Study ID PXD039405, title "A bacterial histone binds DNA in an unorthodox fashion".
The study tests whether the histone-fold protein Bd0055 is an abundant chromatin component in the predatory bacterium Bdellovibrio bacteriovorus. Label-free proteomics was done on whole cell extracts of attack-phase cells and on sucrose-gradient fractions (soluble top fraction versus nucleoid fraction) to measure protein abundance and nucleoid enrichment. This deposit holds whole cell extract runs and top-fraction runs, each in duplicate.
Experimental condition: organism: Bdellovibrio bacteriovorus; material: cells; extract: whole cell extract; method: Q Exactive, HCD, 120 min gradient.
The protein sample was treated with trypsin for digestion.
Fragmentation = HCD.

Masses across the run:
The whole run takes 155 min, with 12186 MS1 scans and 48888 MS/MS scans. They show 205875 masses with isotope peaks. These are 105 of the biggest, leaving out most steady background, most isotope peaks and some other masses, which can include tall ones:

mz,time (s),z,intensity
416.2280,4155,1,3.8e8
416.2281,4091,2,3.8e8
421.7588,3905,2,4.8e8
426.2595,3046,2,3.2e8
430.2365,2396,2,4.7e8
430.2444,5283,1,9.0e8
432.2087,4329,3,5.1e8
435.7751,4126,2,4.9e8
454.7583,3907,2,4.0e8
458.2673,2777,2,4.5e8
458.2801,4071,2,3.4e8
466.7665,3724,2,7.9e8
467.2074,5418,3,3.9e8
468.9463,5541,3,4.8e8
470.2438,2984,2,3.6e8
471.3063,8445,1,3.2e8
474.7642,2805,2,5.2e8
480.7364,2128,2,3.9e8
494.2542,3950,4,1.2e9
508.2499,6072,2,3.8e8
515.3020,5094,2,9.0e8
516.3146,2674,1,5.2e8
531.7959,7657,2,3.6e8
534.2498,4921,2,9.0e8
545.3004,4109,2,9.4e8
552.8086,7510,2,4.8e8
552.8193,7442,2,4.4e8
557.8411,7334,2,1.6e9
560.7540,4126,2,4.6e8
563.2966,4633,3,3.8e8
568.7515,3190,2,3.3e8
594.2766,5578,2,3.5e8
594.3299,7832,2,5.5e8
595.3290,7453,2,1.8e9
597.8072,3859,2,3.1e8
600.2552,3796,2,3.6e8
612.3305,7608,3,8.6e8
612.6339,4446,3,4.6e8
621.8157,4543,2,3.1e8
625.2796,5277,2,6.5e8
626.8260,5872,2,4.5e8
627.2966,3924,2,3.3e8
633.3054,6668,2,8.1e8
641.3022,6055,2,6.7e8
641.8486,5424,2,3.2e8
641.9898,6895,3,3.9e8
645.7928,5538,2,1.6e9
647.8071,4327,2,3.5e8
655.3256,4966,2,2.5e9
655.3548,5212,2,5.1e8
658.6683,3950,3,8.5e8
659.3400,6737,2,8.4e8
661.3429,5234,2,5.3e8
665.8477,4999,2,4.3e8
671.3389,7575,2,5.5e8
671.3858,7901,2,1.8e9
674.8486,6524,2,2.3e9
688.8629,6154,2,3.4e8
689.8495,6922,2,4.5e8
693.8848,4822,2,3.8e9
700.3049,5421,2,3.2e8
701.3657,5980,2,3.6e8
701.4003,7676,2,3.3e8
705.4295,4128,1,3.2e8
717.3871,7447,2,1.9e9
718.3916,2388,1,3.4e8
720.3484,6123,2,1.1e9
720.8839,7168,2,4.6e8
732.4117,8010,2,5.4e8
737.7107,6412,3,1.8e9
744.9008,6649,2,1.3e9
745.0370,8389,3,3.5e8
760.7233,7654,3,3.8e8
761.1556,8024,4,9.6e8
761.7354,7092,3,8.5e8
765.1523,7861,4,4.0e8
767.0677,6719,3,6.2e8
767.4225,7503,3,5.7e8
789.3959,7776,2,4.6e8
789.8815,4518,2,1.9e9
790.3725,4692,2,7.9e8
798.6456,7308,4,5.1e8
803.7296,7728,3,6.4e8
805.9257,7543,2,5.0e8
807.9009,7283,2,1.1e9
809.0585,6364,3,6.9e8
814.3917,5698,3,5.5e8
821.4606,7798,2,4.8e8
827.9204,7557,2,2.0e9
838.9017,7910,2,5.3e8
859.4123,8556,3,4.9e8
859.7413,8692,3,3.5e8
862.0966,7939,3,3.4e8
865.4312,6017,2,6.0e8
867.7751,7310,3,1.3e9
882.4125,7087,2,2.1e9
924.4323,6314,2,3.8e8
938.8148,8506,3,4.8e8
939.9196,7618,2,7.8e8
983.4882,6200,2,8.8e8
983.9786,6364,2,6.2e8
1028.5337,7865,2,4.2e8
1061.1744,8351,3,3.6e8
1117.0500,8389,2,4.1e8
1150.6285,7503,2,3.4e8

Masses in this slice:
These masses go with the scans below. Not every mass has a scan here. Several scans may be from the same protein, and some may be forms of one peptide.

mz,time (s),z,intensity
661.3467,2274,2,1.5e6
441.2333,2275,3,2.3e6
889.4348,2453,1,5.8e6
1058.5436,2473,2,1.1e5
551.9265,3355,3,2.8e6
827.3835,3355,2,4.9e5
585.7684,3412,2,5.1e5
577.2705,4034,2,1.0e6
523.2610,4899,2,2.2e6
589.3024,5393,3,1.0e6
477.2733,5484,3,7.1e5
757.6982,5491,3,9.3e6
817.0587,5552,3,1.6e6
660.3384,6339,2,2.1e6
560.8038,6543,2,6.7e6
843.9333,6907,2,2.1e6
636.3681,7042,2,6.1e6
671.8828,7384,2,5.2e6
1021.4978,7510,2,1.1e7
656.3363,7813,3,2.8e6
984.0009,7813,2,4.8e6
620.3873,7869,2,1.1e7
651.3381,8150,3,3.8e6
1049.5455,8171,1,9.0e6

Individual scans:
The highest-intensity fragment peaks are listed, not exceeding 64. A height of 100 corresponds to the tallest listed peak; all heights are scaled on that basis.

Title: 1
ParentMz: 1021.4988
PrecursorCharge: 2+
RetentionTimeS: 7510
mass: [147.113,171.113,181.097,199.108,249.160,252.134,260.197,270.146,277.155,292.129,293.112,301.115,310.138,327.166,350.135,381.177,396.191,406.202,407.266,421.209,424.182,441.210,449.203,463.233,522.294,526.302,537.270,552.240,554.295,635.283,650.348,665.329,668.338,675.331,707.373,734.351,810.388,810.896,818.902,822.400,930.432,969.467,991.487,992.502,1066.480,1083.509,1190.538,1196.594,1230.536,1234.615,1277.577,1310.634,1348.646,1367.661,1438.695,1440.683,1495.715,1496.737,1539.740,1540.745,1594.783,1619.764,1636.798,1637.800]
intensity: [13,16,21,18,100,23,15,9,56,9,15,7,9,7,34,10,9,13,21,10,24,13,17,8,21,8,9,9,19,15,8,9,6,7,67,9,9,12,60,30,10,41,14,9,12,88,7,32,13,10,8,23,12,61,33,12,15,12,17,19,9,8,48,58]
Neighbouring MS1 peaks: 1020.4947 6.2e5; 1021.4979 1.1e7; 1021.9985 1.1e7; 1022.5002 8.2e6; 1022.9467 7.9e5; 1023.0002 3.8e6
Candidate sequences: {"LYEPTAGNINFDGQDFLK": "99%"}
Interpreted peaks:
249.160,a2+
1083.509,y9+
707.373,y6+
1367.661,y12+
818.902,y15++
1637.800,y15+ 13C
277.155,b2+
1636.798,y15+
969.467,y8+
1438.695,y13+
1196.594,y10+
822.400,y7+
1310.634,y11+
252.134,internal PTA-H2O
181.097,internal PT-H2O
522.294,y4+
407.266,y3+
554.295,internal PTAGNI
1540.745,y14+ 13C
199.108,internal PT
1539.740,y14+
171.113,internal PT-CO
293.112,internal YE
260.197,y2+
147.113,y1+
441.210,internal PTAGN
406.202,b3+
1066.480,y9-NH3+
810.896,y15-NH3++ 13C
810.388,y15-NH3++
270.146,internal PTA
1619.764,y15-NH3+
650.348,y5+
301.115,internal DGQ
675.331,b6+
327.166,internal PTAG

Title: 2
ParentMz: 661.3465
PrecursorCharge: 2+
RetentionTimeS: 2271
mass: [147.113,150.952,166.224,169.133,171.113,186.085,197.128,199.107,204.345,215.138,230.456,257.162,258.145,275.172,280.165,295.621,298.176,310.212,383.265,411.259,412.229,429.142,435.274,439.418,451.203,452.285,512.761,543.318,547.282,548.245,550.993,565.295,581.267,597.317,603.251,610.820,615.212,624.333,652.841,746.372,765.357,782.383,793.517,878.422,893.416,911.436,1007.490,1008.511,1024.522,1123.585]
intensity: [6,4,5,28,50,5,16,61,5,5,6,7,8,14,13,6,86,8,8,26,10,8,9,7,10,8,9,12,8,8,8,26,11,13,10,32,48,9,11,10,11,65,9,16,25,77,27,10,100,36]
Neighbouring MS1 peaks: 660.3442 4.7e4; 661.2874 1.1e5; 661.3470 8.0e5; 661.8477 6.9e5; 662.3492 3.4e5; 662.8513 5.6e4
Candidate sequences: {"TPVLEGQANHQK": "99%"}
Interpreted peaks:
1024.522,y9+
298.176,b3+
911.436,y8+
782.383,y7+
199.107,b2+
171.113,a2+
1123.585,y10+
610.820,y11++
169.133,internal PV-CO
1007.490,y9-NH3+
411.259,b4+
893.416,y8-H2O+
197.128,internal PV
275.172,y2+
597.317,b6+
280.165,b3-H2O+
765.357,y7-NH3+
652.841,precursor-NH3++
451.203,internal QANH
412.229,y3+
624.333,internal PVLEGQ
512.761,y9++
383.265,a4+
310.212,internal PVL
258.145,y2-NH3+
257.162,y2-H2O+
147.113,y1+
186.085,internal GQ

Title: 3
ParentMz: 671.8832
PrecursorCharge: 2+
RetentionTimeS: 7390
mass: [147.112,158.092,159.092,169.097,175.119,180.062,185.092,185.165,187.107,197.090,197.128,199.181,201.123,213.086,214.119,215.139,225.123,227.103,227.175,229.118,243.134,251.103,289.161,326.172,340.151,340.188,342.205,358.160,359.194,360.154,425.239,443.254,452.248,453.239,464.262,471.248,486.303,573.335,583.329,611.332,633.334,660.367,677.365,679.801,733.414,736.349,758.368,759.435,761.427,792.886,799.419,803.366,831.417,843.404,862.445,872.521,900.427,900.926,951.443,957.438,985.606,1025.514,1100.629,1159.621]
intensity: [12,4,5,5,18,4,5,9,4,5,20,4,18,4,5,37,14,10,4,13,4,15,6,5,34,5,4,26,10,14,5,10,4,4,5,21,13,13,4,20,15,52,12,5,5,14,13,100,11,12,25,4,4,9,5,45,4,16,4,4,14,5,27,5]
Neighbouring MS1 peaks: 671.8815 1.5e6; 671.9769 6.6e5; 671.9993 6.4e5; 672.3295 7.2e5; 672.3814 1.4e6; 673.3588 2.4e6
Candidate sequences: {"EIDLIVSSPLTR": "90%", "ELDLIVSSPLTR": "10%"}
Interpreted peaks (top candidate):
759.435,y7+
660.367,y6+
872.521,y8+
215.139,a2+
340.151,b3-H2O+
1100.629,y10+
358.160,b3+
471.248,b4+
175.119,y1+
201.123,internal ID-CO
985.606,y9+
225.123,b2-H2O+
229.118,internal ID
486.303,y4+
573.335,y5+
169.097,internal VS-H2O
185.092,internal SP
243.134,b2+
199.181,internal LI-CO
342.205,internal IDL
453.239,b4-H2O+
227.175,internal LI
158.092,y1-NH3+
187.107,internal VS

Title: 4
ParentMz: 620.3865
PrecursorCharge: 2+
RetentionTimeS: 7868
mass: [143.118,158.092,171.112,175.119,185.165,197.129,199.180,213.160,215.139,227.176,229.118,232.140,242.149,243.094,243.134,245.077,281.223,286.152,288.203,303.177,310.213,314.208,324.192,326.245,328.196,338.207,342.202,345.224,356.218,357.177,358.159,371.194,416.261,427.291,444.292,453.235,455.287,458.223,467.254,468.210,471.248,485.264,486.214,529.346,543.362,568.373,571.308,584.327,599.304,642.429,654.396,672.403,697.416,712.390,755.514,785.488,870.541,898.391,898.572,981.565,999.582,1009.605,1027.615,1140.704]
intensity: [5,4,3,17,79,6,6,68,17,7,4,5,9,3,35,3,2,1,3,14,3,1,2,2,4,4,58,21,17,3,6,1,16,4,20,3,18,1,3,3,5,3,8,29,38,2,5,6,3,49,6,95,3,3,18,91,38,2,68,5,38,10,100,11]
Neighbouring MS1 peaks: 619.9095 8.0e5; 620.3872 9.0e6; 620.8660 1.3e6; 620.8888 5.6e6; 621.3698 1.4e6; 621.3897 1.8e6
Candidate sequences: {"VLELIEVVGLR": "99%"}
Interpreted peaks:
1027.615,y9+
672.403,y6+
785.488,y7+
185.165,a2+
213.160,b2+
898.572,y8+
342.202,b3+
543.362,y5+
243.134,internal LE
345.224,y3+
444.292,y4+
455.287,b4+
175.119,y1+
356.218,internal LEL
215.139,internal LE-CO
1140.704,y10+
1009.605,y9-H2O+
227.176,internal LI
654.396,y6-H2O+
199.180,internal LI-CO
143.118,internal GL-CO
229.118,internal EV
328.196,y3-NH3+
427.291,a4+
158.092,y1-NH3+
338.207,internal LEL-H2O
697.416,b6+
485.264,internal ELIE
288.203,y2+
171.112,internal GL
568.373,b5+
324.192,b3-H2O+
314.208,a3+
Probably co-isolated: AGIEDIILIAGR (2+), giving y2+ 232.140, b3+ 242.149, y3+ 303.177, b4+ 371.194, y4+ 416.261, y5+ 529.346, b6+ 599.304, y6+ 642.429, b7+ 712.390, y7+ 755.514, y8+ 870.541, y9+ 999.582

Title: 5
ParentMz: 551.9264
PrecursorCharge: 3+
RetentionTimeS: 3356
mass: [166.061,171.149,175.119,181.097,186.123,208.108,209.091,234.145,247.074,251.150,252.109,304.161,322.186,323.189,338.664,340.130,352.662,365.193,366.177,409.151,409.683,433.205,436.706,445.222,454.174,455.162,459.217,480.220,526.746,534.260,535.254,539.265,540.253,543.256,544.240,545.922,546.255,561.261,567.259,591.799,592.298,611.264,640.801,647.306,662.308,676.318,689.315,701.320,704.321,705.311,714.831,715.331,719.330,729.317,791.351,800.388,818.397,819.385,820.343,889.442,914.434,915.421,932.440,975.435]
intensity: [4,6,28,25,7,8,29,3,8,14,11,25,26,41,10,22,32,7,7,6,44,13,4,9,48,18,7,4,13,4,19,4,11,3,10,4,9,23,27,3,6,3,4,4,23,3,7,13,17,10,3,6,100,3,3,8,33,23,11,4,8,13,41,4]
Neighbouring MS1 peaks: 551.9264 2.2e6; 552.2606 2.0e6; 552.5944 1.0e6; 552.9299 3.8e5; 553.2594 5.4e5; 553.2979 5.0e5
Candidate sequences: {"QPMDIHNVGTQEER": "99%"}
Interpreted peaks:
719.330,y6+
454.174,b4-H2O+
409.683,b7-H2O++
932.440,y8+
818.397,y7+
352.662,b6-H2O++
209.091,b2-NH3+
175.119,y1+
567.259,b5-H2O+
304.161,y2+
662.308,y5+
561.261,y4+
340.130,b3-NH3+
535.254,y9++
455.162,b4-NH3+
704.321,b6-H2O+
251.150,internal IH
701.320,y6-H2O+
915.421,y8-NH3+
433.205,y3+
252.109,internal HN
544.240,y4-NH3+
208.108,b2-H2O+
914.434,y8-H2O+
800.388,y7-H2O+
247.074,internal MD
365.193,internal IHN
366.177,internal DIH
459.217,b8-H2O++
480.220,internal DIHN
545.922,precursor-H2O+++
975.435,b9-NH3+
640.801,y11-NH3++
714.831,y12++
591.799,y10++

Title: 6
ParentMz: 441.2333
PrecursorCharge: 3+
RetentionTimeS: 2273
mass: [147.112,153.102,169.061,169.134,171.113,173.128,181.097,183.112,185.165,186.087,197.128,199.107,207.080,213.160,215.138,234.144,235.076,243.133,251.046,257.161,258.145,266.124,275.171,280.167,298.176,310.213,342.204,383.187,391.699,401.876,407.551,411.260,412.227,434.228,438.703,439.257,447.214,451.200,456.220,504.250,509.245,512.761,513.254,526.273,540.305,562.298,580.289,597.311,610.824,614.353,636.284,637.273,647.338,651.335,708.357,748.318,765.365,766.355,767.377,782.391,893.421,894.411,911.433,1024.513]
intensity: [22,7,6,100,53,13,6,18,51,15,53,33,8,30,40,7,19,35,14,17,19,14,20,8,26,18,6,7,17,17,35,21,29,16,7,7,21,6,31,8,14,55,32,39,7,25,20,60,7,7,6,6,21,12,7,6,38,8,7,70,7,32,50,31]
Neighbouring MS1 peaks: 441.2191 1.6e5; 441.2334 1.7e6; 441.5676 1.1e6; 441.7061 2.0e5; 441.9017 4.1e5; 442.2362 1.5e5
Same neutral mass as scan 2, at another charge and at about the same time. Recurring here: that scan's y1+, y2+, y3+, y7+, y8+, y9+, y9++ and y11++.
Candidate sequences: {"TPVLEGQANHQK": "99%"}
Interpreted peaks:
169.134,internal PV-CO
782.391,y7+
597.311,y5+
512.761,y9++
171.113,a2+
197.128,internal PV
185.165,internal VL-CO
911.433,y8+
215.138,internal LE-CO
526.273,y4+
765.365,y7-NH3+
407.551,y11+++
243.133,internal LE
199.107,b2+
894.411,y8-NH3+
1024.513,y9+
456.220,y8++
213.160,internal VL
412.227,y3+
298.176,b3+
562.298,y10++
147.112,y1+
447.214,y8-H2O++
411.260,b4+
580.289,y5-NH3+
275.171,y2+
258.145,y2-NH3+
310.213,internal PVL
257.161,y2-H2O+
391.699,y7++
186.087,internal GQ
509.245,y4-NH3+
266.124,internal HQ
504.250,y9-NH3++
280.167,b3-H2O+
439.257,internal PVLE
540.305,b5+
708.357,b7-NH3+
383.187,y7-NH3++
610.824,y11++
181.097,b2-H2O+
342.204,internal VLE

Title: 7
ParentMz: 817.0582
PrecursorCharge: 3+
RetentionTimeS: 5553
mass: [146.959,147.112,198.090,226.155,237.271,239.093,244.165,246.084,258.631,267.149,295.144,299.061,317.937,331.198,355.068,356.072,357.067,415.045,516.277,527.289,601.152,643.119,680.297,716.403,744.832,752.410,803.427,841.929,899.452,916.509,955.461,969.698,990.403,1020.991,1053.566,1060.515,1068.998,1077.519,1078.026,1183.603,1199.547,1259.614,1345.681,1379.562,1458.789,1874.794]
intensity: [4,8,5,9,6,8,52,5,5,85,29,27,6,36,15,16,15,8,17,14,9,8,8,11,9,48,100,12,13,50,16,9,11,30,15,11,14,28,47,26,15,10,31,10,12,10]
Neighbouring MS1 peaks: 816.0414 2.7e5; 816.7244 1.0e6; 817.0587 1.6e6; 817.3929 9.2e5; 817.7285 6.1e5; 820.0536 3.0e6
Candidate sequences: {"FFNNQDSHLYEHLSSIGQSPK selected as M+1": "99%"}
Interpreted peaks:
803.427,y8+
267.149,a2+
244.165,y2+
916.509,y9+
1078.026,y19++ 13C
331.198,y3+
1345.681,y12+
295.144,b2+
1077.519,y19++
516.277,y5+
1053.566,y10+
527.289,y10++
1068.998,y19-NH3++
899.452,y16++
841.929,y15++
716.403,y7+
990.403,b8+
226.155,y2-H2O+
147.112,y1+

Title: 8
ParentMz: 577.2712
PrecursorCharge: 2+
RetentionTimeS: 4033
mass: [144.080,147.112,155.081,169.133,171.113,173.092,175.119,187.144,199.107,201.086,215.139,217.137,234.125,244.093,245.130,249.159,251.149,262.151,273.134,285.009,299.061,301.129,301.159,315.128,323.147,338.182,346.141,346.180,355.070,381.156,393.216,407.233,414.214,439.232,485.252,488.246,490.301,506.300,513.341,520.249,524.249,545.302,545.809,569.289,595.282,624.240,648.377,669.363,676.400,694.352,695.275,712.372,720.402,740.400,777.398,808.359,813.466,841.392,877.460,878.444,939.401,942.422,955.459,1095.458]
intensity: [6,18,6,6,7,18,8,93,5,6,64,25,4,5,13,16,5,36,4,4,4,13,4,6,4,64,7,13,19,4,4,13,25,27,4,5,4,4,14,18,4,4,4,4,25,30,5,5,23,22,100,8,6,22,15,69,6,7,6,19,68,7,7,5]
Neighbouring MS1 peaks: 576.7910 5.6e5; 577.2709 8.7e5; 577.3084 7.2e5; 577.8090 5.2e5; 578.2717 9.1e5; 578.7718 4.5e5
Candidate sequences: {"TLMIAC(+57.02)SDSR": "99%"}
Interpreted peaks:
695.275,y6+
187.144,a2+
808.359,y7+
939.401,y8+
215.139,b2+
262.151,y2+
624.240,y5+
217.137,internal LM-CO
245.130,internal LM
346.180,b3+
175.119,y1+
Probably co-isolated: YLHYALM(+15.99)VK (2+), giving y1+ 147.112, y3+ 393.216, b3+ 414.214, y4+ 506.300, y6+ 740.400, y7+ 877.460

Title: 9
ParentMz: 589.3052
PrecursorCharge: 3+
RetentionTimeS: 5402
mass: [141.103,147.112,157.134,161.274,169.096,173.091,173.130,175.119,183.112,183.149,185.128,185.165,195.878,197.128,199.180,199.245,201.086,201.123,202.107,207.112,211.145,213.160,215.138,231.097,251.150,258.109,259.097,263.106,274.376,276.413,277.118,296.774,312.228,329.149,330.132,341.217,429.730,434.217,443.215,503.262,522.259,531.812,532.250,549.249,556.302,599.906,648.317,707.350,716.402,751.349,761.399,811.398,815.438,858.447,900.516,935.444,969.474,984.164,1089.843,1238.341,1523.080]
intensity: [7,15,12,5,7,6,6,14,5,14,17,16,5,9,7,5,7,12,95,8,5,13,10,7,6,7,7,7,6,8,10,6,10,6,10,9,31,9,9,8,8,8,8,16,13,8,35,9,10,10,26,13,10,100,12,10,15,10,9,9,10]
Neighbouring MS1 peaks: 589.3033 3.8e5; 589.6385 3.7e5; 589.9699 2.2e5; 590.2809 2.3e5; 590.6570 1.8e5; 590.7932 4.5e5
Candidate sequences: no peptide assigned

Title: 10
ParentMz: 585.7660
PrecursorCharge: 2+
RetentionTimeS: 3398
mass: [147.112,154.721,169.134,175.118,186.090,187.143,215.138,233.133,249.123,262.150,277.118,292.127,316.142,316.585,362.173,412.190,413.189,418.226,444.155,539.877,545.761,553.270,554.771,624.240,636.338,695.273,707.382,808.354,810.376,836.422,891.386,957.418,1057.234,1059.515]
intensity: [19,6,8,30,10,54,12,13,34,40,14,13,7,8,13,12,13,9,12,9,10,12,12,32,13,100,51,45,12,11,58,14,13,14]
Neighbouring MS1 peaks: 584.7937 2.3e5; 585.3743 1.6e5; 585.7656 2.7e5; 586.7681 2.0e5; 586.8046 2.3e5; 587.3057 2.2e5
Candidate sequences: {"TLM(+15.99)IAC(+57.02)SDSR selected as M+1": "90%"}
Interpreted peaks:
695.273,y6+
187.143,a2+
808.354,y7+
262.150,y2+
624.240,y5+
175.118,y1+
362.173,b3+
215.138,b2+
553.270,precursor-CH4SO++

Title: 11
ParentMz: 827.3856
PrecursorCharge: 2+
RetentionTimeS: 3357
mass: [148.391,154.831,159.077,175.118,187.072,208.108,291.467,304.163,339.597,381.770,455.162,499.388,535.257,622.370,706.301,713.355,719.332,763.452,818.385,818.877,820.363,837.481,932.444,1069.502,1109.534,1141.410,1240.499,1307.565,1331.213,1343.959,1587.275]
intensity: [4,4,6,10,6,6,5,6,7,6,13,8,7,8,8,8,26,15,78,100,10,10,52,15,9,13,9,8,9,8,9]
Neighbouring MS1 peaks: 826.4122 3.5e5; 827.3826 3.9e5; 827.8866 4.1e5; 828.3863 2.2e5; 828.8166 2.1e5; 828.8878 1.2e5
The same neutral mass as scan 5, in a different charge state and at about the same time. Recurring here: that scan's y1+, y2+, y6+, y7+, y8+ and y9++.
Candidate sequences: {"QPMDIHNVGTQEER": "90%"}
Interpreted peaks:
818.877,precursor-NH3++
818.385,y7+
932.444,y8+
719.332,y6+
1069.502,y9+
455.162,b4-NH3+
175.118,y1+
535.257,y9++
159.077,internal GT
304.163,y2+
208.108,b2-H2O+

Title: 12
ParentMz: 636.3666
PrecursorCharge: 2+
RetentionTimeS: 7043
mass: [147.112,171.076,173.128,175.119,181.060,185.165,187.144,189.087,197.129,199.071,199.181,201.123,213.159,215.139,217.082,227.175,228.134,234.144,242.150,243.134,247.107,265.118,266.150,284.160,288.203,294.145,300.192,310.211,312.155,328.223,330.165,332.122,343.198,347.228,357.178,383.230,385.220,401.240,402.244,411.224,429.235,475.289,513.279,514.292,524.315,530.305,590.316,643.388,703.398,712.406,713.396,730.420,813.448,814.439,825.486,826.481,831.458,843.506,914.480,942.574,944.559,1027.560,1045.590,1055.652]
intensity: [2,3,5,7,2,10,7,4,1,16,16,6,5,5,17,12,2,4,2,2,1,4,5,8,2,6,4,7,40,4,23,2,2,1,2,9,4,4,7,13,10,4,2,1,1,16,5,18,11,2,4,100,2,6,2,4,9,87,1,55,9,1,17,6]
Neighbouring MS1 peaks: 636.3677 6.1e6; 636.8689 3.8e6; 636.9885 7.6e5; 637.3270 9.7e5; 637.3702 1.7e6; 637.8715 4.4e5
Candidate sequences: {"ESIVISLQNLR": "99%"}
Interpreted peaks:
730.420,y6+
843.506,y7+
942.574,y8+
312.155,b3-H2O+
330.165,b3+
643.388,y5+
217.082,b2+
199.071,b2-H2O+
530.305,y4+
411.224,b4-H2O+
185.165,internal IV-CO
429.235,b4+
175.119,y1+
402.244,y3+
201.123,internal SI
1055.652,y9+
213.159,internal IV
173.128,internal SI-CO
401.240,a4+
826.481,y7-NH3+
189.087,a2+
300.192,internal SIV
713.396,y6-NH3+
385.220,y3-NH3+
513.279,y4-NH3+
242.150,internal LQ
228.134,internal NL
288.203,y2+
712.406,y6-H2O+
Probably co-isolated: ILTLQLDQLSK (2+), giving y1+ 147.112, b2+ 227.175, y2+ 234.144, b3+ 328.223, y3+ 347.228, y4+ 475.289, y5+ 590.316, y6+ 703.398, y7+ 831.458, y9+ 1045.590

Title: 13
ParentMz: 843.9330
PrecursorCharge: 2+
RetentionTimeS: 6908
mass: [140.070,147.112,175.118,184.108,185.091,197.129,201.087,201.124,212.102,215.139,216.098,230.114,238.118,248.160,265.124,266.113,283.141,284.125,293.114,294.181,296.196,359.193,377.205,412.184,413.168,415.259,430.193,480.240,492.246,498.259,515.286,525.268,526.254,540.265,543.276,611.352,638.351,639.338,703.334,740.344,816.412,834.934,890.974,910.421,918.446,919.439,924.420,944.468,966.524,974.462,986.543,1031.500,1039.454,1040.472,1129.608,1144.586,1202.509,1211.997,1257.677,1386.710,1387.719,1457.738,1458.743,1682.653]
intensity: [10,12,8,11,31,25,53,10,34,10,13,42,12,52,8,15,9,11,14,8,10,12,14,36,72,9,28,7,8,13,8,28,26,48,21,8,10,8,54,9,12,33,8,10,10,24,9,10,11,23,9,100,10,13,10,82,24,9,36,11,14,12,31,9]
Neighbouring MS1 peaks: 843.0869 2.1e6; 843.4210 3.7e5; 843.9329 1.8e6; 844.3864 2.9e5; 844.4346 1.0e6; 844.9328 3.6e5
Candidate sequences: {"QTAEIISQIYYETK": "99%"}
Interpreted peaks:
1031.500,y8+
1144.586,y9+
413.168,b4-NH3+
703.334,y5+
201.087,internal AE
248.160,y2+
540.265,y4+
230.114,b2+
412.184,b4-H2O+
1257.677,y10+
212.102,b2-H2O+
834.934,precursor-H2O++
430.193,b4+
525.268,b5-H2O+
526.254,b5-NH3+
543.276,b5+
1387.719,y11+ 13C
293.114,internal YE
377.205,y3+
216.098,internal SQ
147.112,y1+
359.193,y3-H2O+
1457.738,y12+
816.412,y6+
966.524,b9-H2O+
1386.710,y11+
284.125,b3-NH3+
944.468,y7+
638.351,b6-H2O+
201.124,internal IS
283.141,b3-H2O+
639.338,b6-NH3+
492.246,internal SQIY

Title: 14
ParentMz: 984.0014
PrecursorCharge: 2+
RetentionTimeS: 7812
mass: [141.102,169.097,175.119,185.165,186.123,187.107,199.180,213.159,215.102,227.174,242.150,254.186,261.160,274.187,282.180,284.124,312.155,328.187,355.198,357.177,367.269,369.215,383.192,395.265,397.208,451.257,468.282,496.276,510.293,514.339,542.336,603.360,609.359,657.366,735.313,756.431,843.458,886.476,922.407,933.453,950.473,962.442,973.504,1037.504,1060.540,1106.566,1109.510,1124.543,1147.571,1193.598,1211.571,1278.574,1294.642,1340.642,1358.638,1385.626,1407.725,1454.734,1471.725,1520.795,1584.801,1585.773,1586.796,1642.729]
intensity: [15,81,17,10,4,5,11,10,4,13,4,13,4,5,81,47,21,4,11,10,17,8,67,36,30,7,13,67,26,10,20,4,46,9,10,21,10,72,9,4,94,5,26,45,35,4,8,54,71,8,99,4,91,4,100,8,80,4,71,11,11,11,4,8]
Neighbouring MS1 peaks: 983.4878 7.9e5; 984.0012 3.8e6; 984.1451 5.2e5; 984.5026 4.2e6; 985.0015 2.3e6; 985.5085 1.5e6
Candidate sequences: {"VDPAILFSSSPGEM(+15.99)FVVR": "99%"}
Interpreted peaks:
1358.638,y12+
1211.571,y11+
950.473,y8+
1294.642,y12-CH4SO+
282.180,internal PAI
169.097,internal PA
1407.725,y13-CH4SO+
886.476,y8-CH4SO+
1147.571,y11-CH4SO+
1471.725,y13+
496.276,b5+
383.192,b4+
1124.543,y10+
284.124,internal DPA
609.359,b6+
1037.504,y9+
395.265,internal PAIL
1060.540,y10-CH4SO+
397.208,internal DPAI
973.504,y9-CH4SO+
756.431,b7+
312.155,b3+
542.336,internal PAILF
175.119,y1+
141.102,internal PA-CO
227.174,internal IL
468.282,a5+
1584.801,y14+
355.198,a4+
199.180,internal IL-CO
843.458,b8+
274.187,y2+
187.107,a2+
215.102,b2+
933.453,y8-NH3+
603.360,y5-CH4SO+
261.160,internal LF

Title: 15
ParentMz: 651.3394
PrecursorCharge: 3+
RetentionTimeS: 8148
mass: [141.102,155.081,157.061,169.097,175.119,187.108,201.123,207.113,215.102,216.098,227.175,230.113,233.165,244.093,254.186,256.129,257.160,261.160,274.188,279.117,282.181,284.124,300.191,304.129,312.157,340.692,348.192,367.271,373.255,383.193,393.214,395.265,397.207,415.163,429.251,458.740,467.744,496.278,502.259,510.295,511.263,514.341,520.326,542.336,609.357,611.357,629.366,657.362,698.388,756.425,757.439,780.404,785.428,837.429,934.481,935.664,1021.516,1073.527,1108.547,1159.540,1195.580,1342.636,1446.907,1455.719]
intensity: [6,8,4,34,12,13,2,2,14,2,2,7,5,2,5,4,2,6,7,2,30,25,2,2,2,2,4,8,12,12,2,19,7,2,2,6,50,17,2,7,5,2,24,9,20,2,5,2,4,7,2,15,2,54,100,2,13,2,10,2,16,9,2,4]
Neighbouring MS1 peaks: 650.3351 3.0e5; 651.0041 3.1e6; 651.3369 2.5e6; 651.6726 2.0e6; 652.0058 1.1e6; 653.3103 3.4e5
Candidate sequences: {"VDPAILFSSSPGEMFVVR selected as M+1": "99%"}
Interpreted peaks:
934.481,y8+
837.429,y7+
467.744,y8++
169.097,internal PA
282.181,internal PAI
284.124,internal DPA
520.326,y4+
609.357,b6+
395.265,internal PAIL
496.278,b5+
1195.580,y11+
780.404,y6+
215.102,b2+
1021.516,y9+
187.108,a2+
383.193,b4+
373.255,y3+
175.119,y1+
1108.547,y10+
1342.636,y12+
542.336,internal PAILF
155.081,internal PG
274.188,y2+
397.207,internal DPAI
756.425,b7+
458.740,y8-H2O++
141.102,internal PA-CO
261.160,internal LF
511.263,y9++
233.165,internal LF-CO
629.366,internal PAILFS
1455.719,y13+
348.192,internal LFS
227.175,internal IL
415.163,internal PGEM
502.259,y9-H2O++
257.160,y2-NH3+
279.117,internal MF
312.157,b3+

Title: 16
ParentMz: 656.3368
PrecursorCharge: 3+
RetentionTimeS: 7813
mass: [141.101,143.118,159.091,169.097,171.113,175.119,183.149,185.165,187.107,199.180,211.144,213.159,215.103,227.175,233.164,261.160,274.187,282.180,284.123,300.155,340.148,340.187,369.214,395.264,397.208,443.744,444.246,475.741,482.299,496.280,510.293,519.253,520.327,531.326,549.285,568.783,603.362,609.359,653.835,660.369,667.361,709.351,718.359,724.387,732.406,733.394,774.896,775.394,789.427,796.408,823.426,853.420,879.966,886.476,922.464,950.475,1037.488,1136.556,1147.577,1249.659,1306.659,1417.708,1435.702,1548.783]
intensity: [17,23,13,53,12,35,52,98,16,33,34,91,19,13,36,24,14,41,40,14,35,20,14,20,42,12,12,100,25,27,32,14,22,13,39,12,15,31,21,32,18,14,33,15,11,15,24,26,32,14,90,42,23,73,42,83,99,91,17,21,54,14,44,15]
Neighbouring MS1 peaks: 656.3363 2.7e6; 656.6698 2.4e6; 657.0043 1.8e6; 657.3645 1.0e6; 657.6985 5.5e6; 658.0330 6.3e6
The same neutral mass as scan 14, in a different charge state and at about the same time. Shared peaks include scan 14's b2+, b5+, b6+, y1+, y2+, y8+ and y9+.
Candidate sequences: {"VDPAILFSSSPGEM(+15.99)FVVR": "99%"}
Interpreted peaks:
475.741,y8++
1037.488,y9+
950.475,y8+
886.476,y8-CH4SO+
853.420,y7+
397.208,internal DPAI
282.180,internal PAI
284.123,internal DPA
175.119,y1+
789.427,y7-CH4SO+
609.359,b6+
496.280,b5+
520.327,y4+
395.264,internal PAIL
215.103,b2+
667.361,y5+
1147.577,y11-CH4SO+
187.107,a2+
603.362,y5-CH4SO+
519.253,y9++
274.187,y2+
796.408,y6+
444.246,y8-CH4SO++ 13C
443.744,y8-CH4SO++
732.406,y6-CH4SO+

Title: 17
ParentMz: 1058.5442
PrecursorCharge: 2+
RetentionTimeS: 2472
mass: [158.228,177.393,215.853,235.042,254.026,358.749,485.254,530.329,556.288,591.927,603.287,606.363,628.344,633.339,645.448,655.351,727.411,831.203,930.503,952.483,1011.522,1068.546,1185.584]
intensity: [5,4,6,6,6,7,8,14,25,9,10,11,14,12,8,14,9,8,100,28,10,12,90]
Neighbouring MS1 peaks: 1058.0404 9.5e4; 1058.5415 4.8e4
Candidate sequences: unidentified

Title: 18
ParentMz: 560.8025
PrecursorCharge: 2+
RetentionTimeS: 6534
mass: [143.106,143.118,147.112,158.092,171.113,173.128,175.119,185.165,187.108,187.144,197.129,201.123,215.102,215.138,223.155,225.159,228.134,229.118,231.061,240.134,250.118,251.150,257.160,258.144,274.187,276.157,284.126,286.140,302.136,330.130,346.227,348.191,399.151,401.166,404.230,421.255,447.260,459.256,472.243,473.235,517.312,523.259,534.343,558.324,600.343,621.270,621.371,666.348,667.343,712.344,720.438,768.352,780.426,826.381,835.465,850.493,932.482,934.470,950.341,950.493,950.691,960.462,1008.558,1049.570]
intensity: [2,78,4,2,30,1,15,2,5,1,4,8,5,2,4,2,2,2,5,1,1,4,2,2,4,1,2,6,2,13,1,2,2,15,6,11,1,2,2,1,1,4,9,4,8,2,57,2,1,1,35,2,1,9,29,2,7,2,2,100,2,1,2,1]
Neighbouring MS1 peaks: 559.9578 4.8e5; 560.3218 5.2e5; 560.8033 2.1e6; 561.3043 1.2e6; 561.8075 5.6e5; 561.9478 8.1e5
Candidate sequences: {"AVDDVSLFVR": "99%"}
Interpreted peaks:
950.493,y8+
143.118,a2+
621.371,y5+
720.438,y6+
171.113,b2+
835.465,y7+
401.166,b4+
175.119,y1+
330.130,internal VDD
421.255,y3+
534.343,y4+
201.123,internal SL
932.482,y8-H2O+
404.230,y3-NH3+
286.140,b3+
187.108,internal VS
231.061,internal DD
215.102,internal VD
274.187,y2+
302.136,internal DVS
257.160,y2-NH3+
258.144,a3+
348.191,internal SLF
284.126,internal DVS-H2O
158.092,y1-NH3+
173.128,internal SL-CO
1049.570,y9+
447.260,internal VSLF
517.312,y4-NH3+

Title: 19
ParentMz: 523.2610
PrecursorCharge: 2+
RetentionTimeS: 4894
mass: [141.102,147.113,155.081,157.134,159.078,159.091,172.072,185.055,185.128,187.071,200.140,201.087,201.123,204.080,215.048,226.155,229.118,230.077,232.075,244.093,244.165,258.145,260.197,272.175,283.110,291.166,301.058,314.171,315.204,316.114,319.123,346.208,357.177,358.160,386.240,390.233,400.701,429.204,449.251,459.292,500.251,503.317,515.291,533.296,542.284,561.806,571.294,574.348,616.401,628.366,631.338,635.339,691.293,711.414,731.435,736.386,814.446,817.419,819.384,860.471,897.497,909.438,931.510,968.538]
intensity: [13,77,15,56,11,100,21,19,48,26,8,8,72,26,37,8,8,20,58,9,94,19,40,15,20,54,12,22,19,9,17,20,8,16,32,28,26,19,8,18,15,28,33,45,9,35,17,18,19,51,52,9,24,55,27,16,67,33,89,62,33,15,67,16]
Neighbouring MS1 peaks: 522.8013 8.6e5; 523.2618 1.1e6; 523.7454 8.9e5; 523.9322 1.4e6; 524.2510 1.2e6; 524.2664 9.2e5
Candidate sequences: {"AC(+57.02)WLEAAPK": "99%"}
Interpreted peaks:
159.091,imm. W
244.165,y2+
147.113,y1+
814.446,y7+
232.075,b2+
628.366,y6+
386.240,y4+
204.080,a2+
258.145,y5++
315.204,y3+
500.251,internal WLEA
226.155,y2-H2O+
Probably co-isolated: IAEDILVSGK (2+), giving b2+ 185.128, y3+ 291.166, b3+ 314.171, y4+ 390.233, y5+ 503.317, b5+ 542.284, y6+ 616.401, y8+ 860.471, y9+ 931.510

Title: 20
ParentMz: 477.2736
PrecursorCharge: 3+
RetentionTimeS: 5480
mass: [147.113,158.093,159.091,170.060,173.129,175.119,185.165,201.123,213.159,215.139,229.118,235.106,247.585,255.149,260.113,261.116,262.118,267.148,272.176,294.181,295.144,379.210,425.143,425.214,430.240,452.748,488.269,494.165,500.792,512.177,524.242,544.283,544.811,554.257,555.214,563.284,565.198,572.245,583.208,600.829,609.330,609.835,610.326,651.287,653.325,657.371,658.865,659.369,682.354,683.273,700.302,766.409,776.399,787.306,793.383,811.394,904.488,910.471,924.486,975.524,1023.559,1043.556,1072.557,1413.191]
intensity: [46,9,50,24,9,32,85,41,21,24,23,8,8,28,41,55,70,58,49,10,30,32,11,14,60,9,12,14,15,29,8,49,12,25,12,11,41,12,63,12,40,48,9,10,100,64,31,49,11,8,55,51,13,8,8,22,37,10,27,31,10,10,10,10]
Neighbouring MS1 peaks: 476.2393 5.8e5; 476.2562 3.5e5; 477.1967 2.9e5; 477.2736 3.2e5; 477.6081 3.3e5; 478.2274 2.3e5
Candidate sequences: {"IVEIAPRDELFK": "99%"}
Interpreted peaks:
185.165,a2+
659.369,y11++ 13C
609.835,y10++ 13C
147.113,y1+
609.330,y10++
904.488,y7+
975.524,y8+
658.865,y11++
213.159,b2+
488.269,y8++
544.811,y9++
294.181,y2+
452.748,y7++

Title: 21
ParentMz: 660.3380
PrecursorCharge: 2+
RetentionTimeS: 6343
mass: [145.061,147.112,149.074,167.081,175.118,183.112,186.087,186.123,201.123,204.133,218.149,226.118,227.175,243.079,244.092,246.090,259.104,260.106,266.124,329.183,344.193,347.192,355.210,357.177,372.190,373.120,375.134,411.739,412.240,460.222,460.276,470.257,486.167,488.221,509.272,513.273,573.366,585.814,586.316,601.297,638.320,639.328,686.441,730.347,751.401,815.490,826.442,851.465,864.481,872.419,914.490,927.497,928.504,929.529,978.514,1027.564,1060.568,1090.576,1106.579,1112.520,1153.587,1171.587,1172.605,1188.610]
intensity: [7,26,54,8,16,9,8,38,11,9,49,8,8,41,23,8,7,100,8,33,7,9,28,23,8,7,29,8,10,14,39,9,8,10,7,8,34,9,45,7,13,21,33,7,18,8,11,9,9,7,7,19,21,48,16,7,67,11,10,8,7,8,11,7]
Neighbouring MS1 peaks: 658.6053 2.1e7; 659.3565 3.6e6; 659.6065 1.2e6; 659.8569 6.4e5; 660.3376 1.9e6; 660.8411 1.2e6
Candidate sequences: {"MQMNEIILEAK": "99%"}
Interpreted peaks:
260.106,b2+
1060.568,y9+
218.149,y2+
929.529,y8+
243.079,b2-NH3+
460.276,y4+
329.183,y3-H2O+
686.441,y6+
375.134,internal MNE
147.112,y1+
357.177,internal NEI
244.092,internal NE
201.123,y2-NH3+
347.192,y3+
470.257,internal NEII
585.814,y10-H2O++
246.090,internal MN
815.490,y7+
227.175,internal II

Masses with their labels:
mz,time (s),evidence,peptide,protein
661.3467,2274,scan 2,TPVLEGQANHQK,appF
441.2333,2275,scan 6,TPVLEGQANHQK,appF
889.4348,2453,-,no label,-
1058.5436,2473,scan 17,no label,-
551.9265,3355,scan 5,QPMDIHNVGTQEER,appF
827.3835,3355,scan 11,QPMDIHNVGTQEER,appF
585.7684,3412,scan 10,TLM(+15.99)IAC(+57.02)SDSR selected as M+1,cah
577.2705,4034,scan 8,TLMIAC(+57.02)SDSR,cah
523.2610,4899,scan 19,AC(+57.02)WLEAAPK,appF
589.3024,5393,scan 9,no label,-
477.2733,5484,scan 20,IVEIAPRDELFK,appF
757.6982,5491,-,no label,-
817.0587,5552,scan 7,FFNNQDSHLYEHLSSIGQSPK selected as M+1,cah
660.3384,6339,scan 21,MQMNEIILEAK,appF
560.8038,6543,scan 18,AVDDVSLFVR,appF
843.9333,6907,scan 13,QTAEIISQIYYETK,sixA
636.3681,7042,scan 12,ESIVISLQNLR,cah
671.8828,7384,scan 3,EIDLIVSSPLTR,sixA
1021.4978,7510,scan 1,LYEPTAGNINFDGQDFLK,appF
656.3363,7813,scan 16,VDPAILFSSSPGEM(+15.99)FVVR,cah
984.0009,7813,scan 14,VDPAILFSSSPGEM(+15.99)FVVR,cah
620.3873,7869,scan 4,VLELIEVVGLR,appF
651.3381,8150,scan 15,VDPAILFSSSPGEMFVVR selected as M+1,cah
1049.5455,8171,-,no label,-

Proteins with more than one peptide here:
- Scans 1, 2, 4, 5, 6, 11, 18, 19, 20 and 21: 8 peptides of Oligopeptide ABC transporter, ATP-binding protein (appF, Q6ML32). These scans cover residues 1-11, 33-42, 67-84, 120-133, 137-147, 236-247 and 306-326 of its 329 residues.
- Scans 3 and 13: 2 peptides of Phosphohistidine phosphatase (sixA, Q6MP54). These scans cover residues 50-61 and 64-77 of its 168 residues.
- Scans 7, 8, 10, 12, 14, 15 and 16: 4 peptides of Carbonic anhydrase (cah, Q6MKW8). These scans cover residues 42-90 and 183-193 of its 245 residues.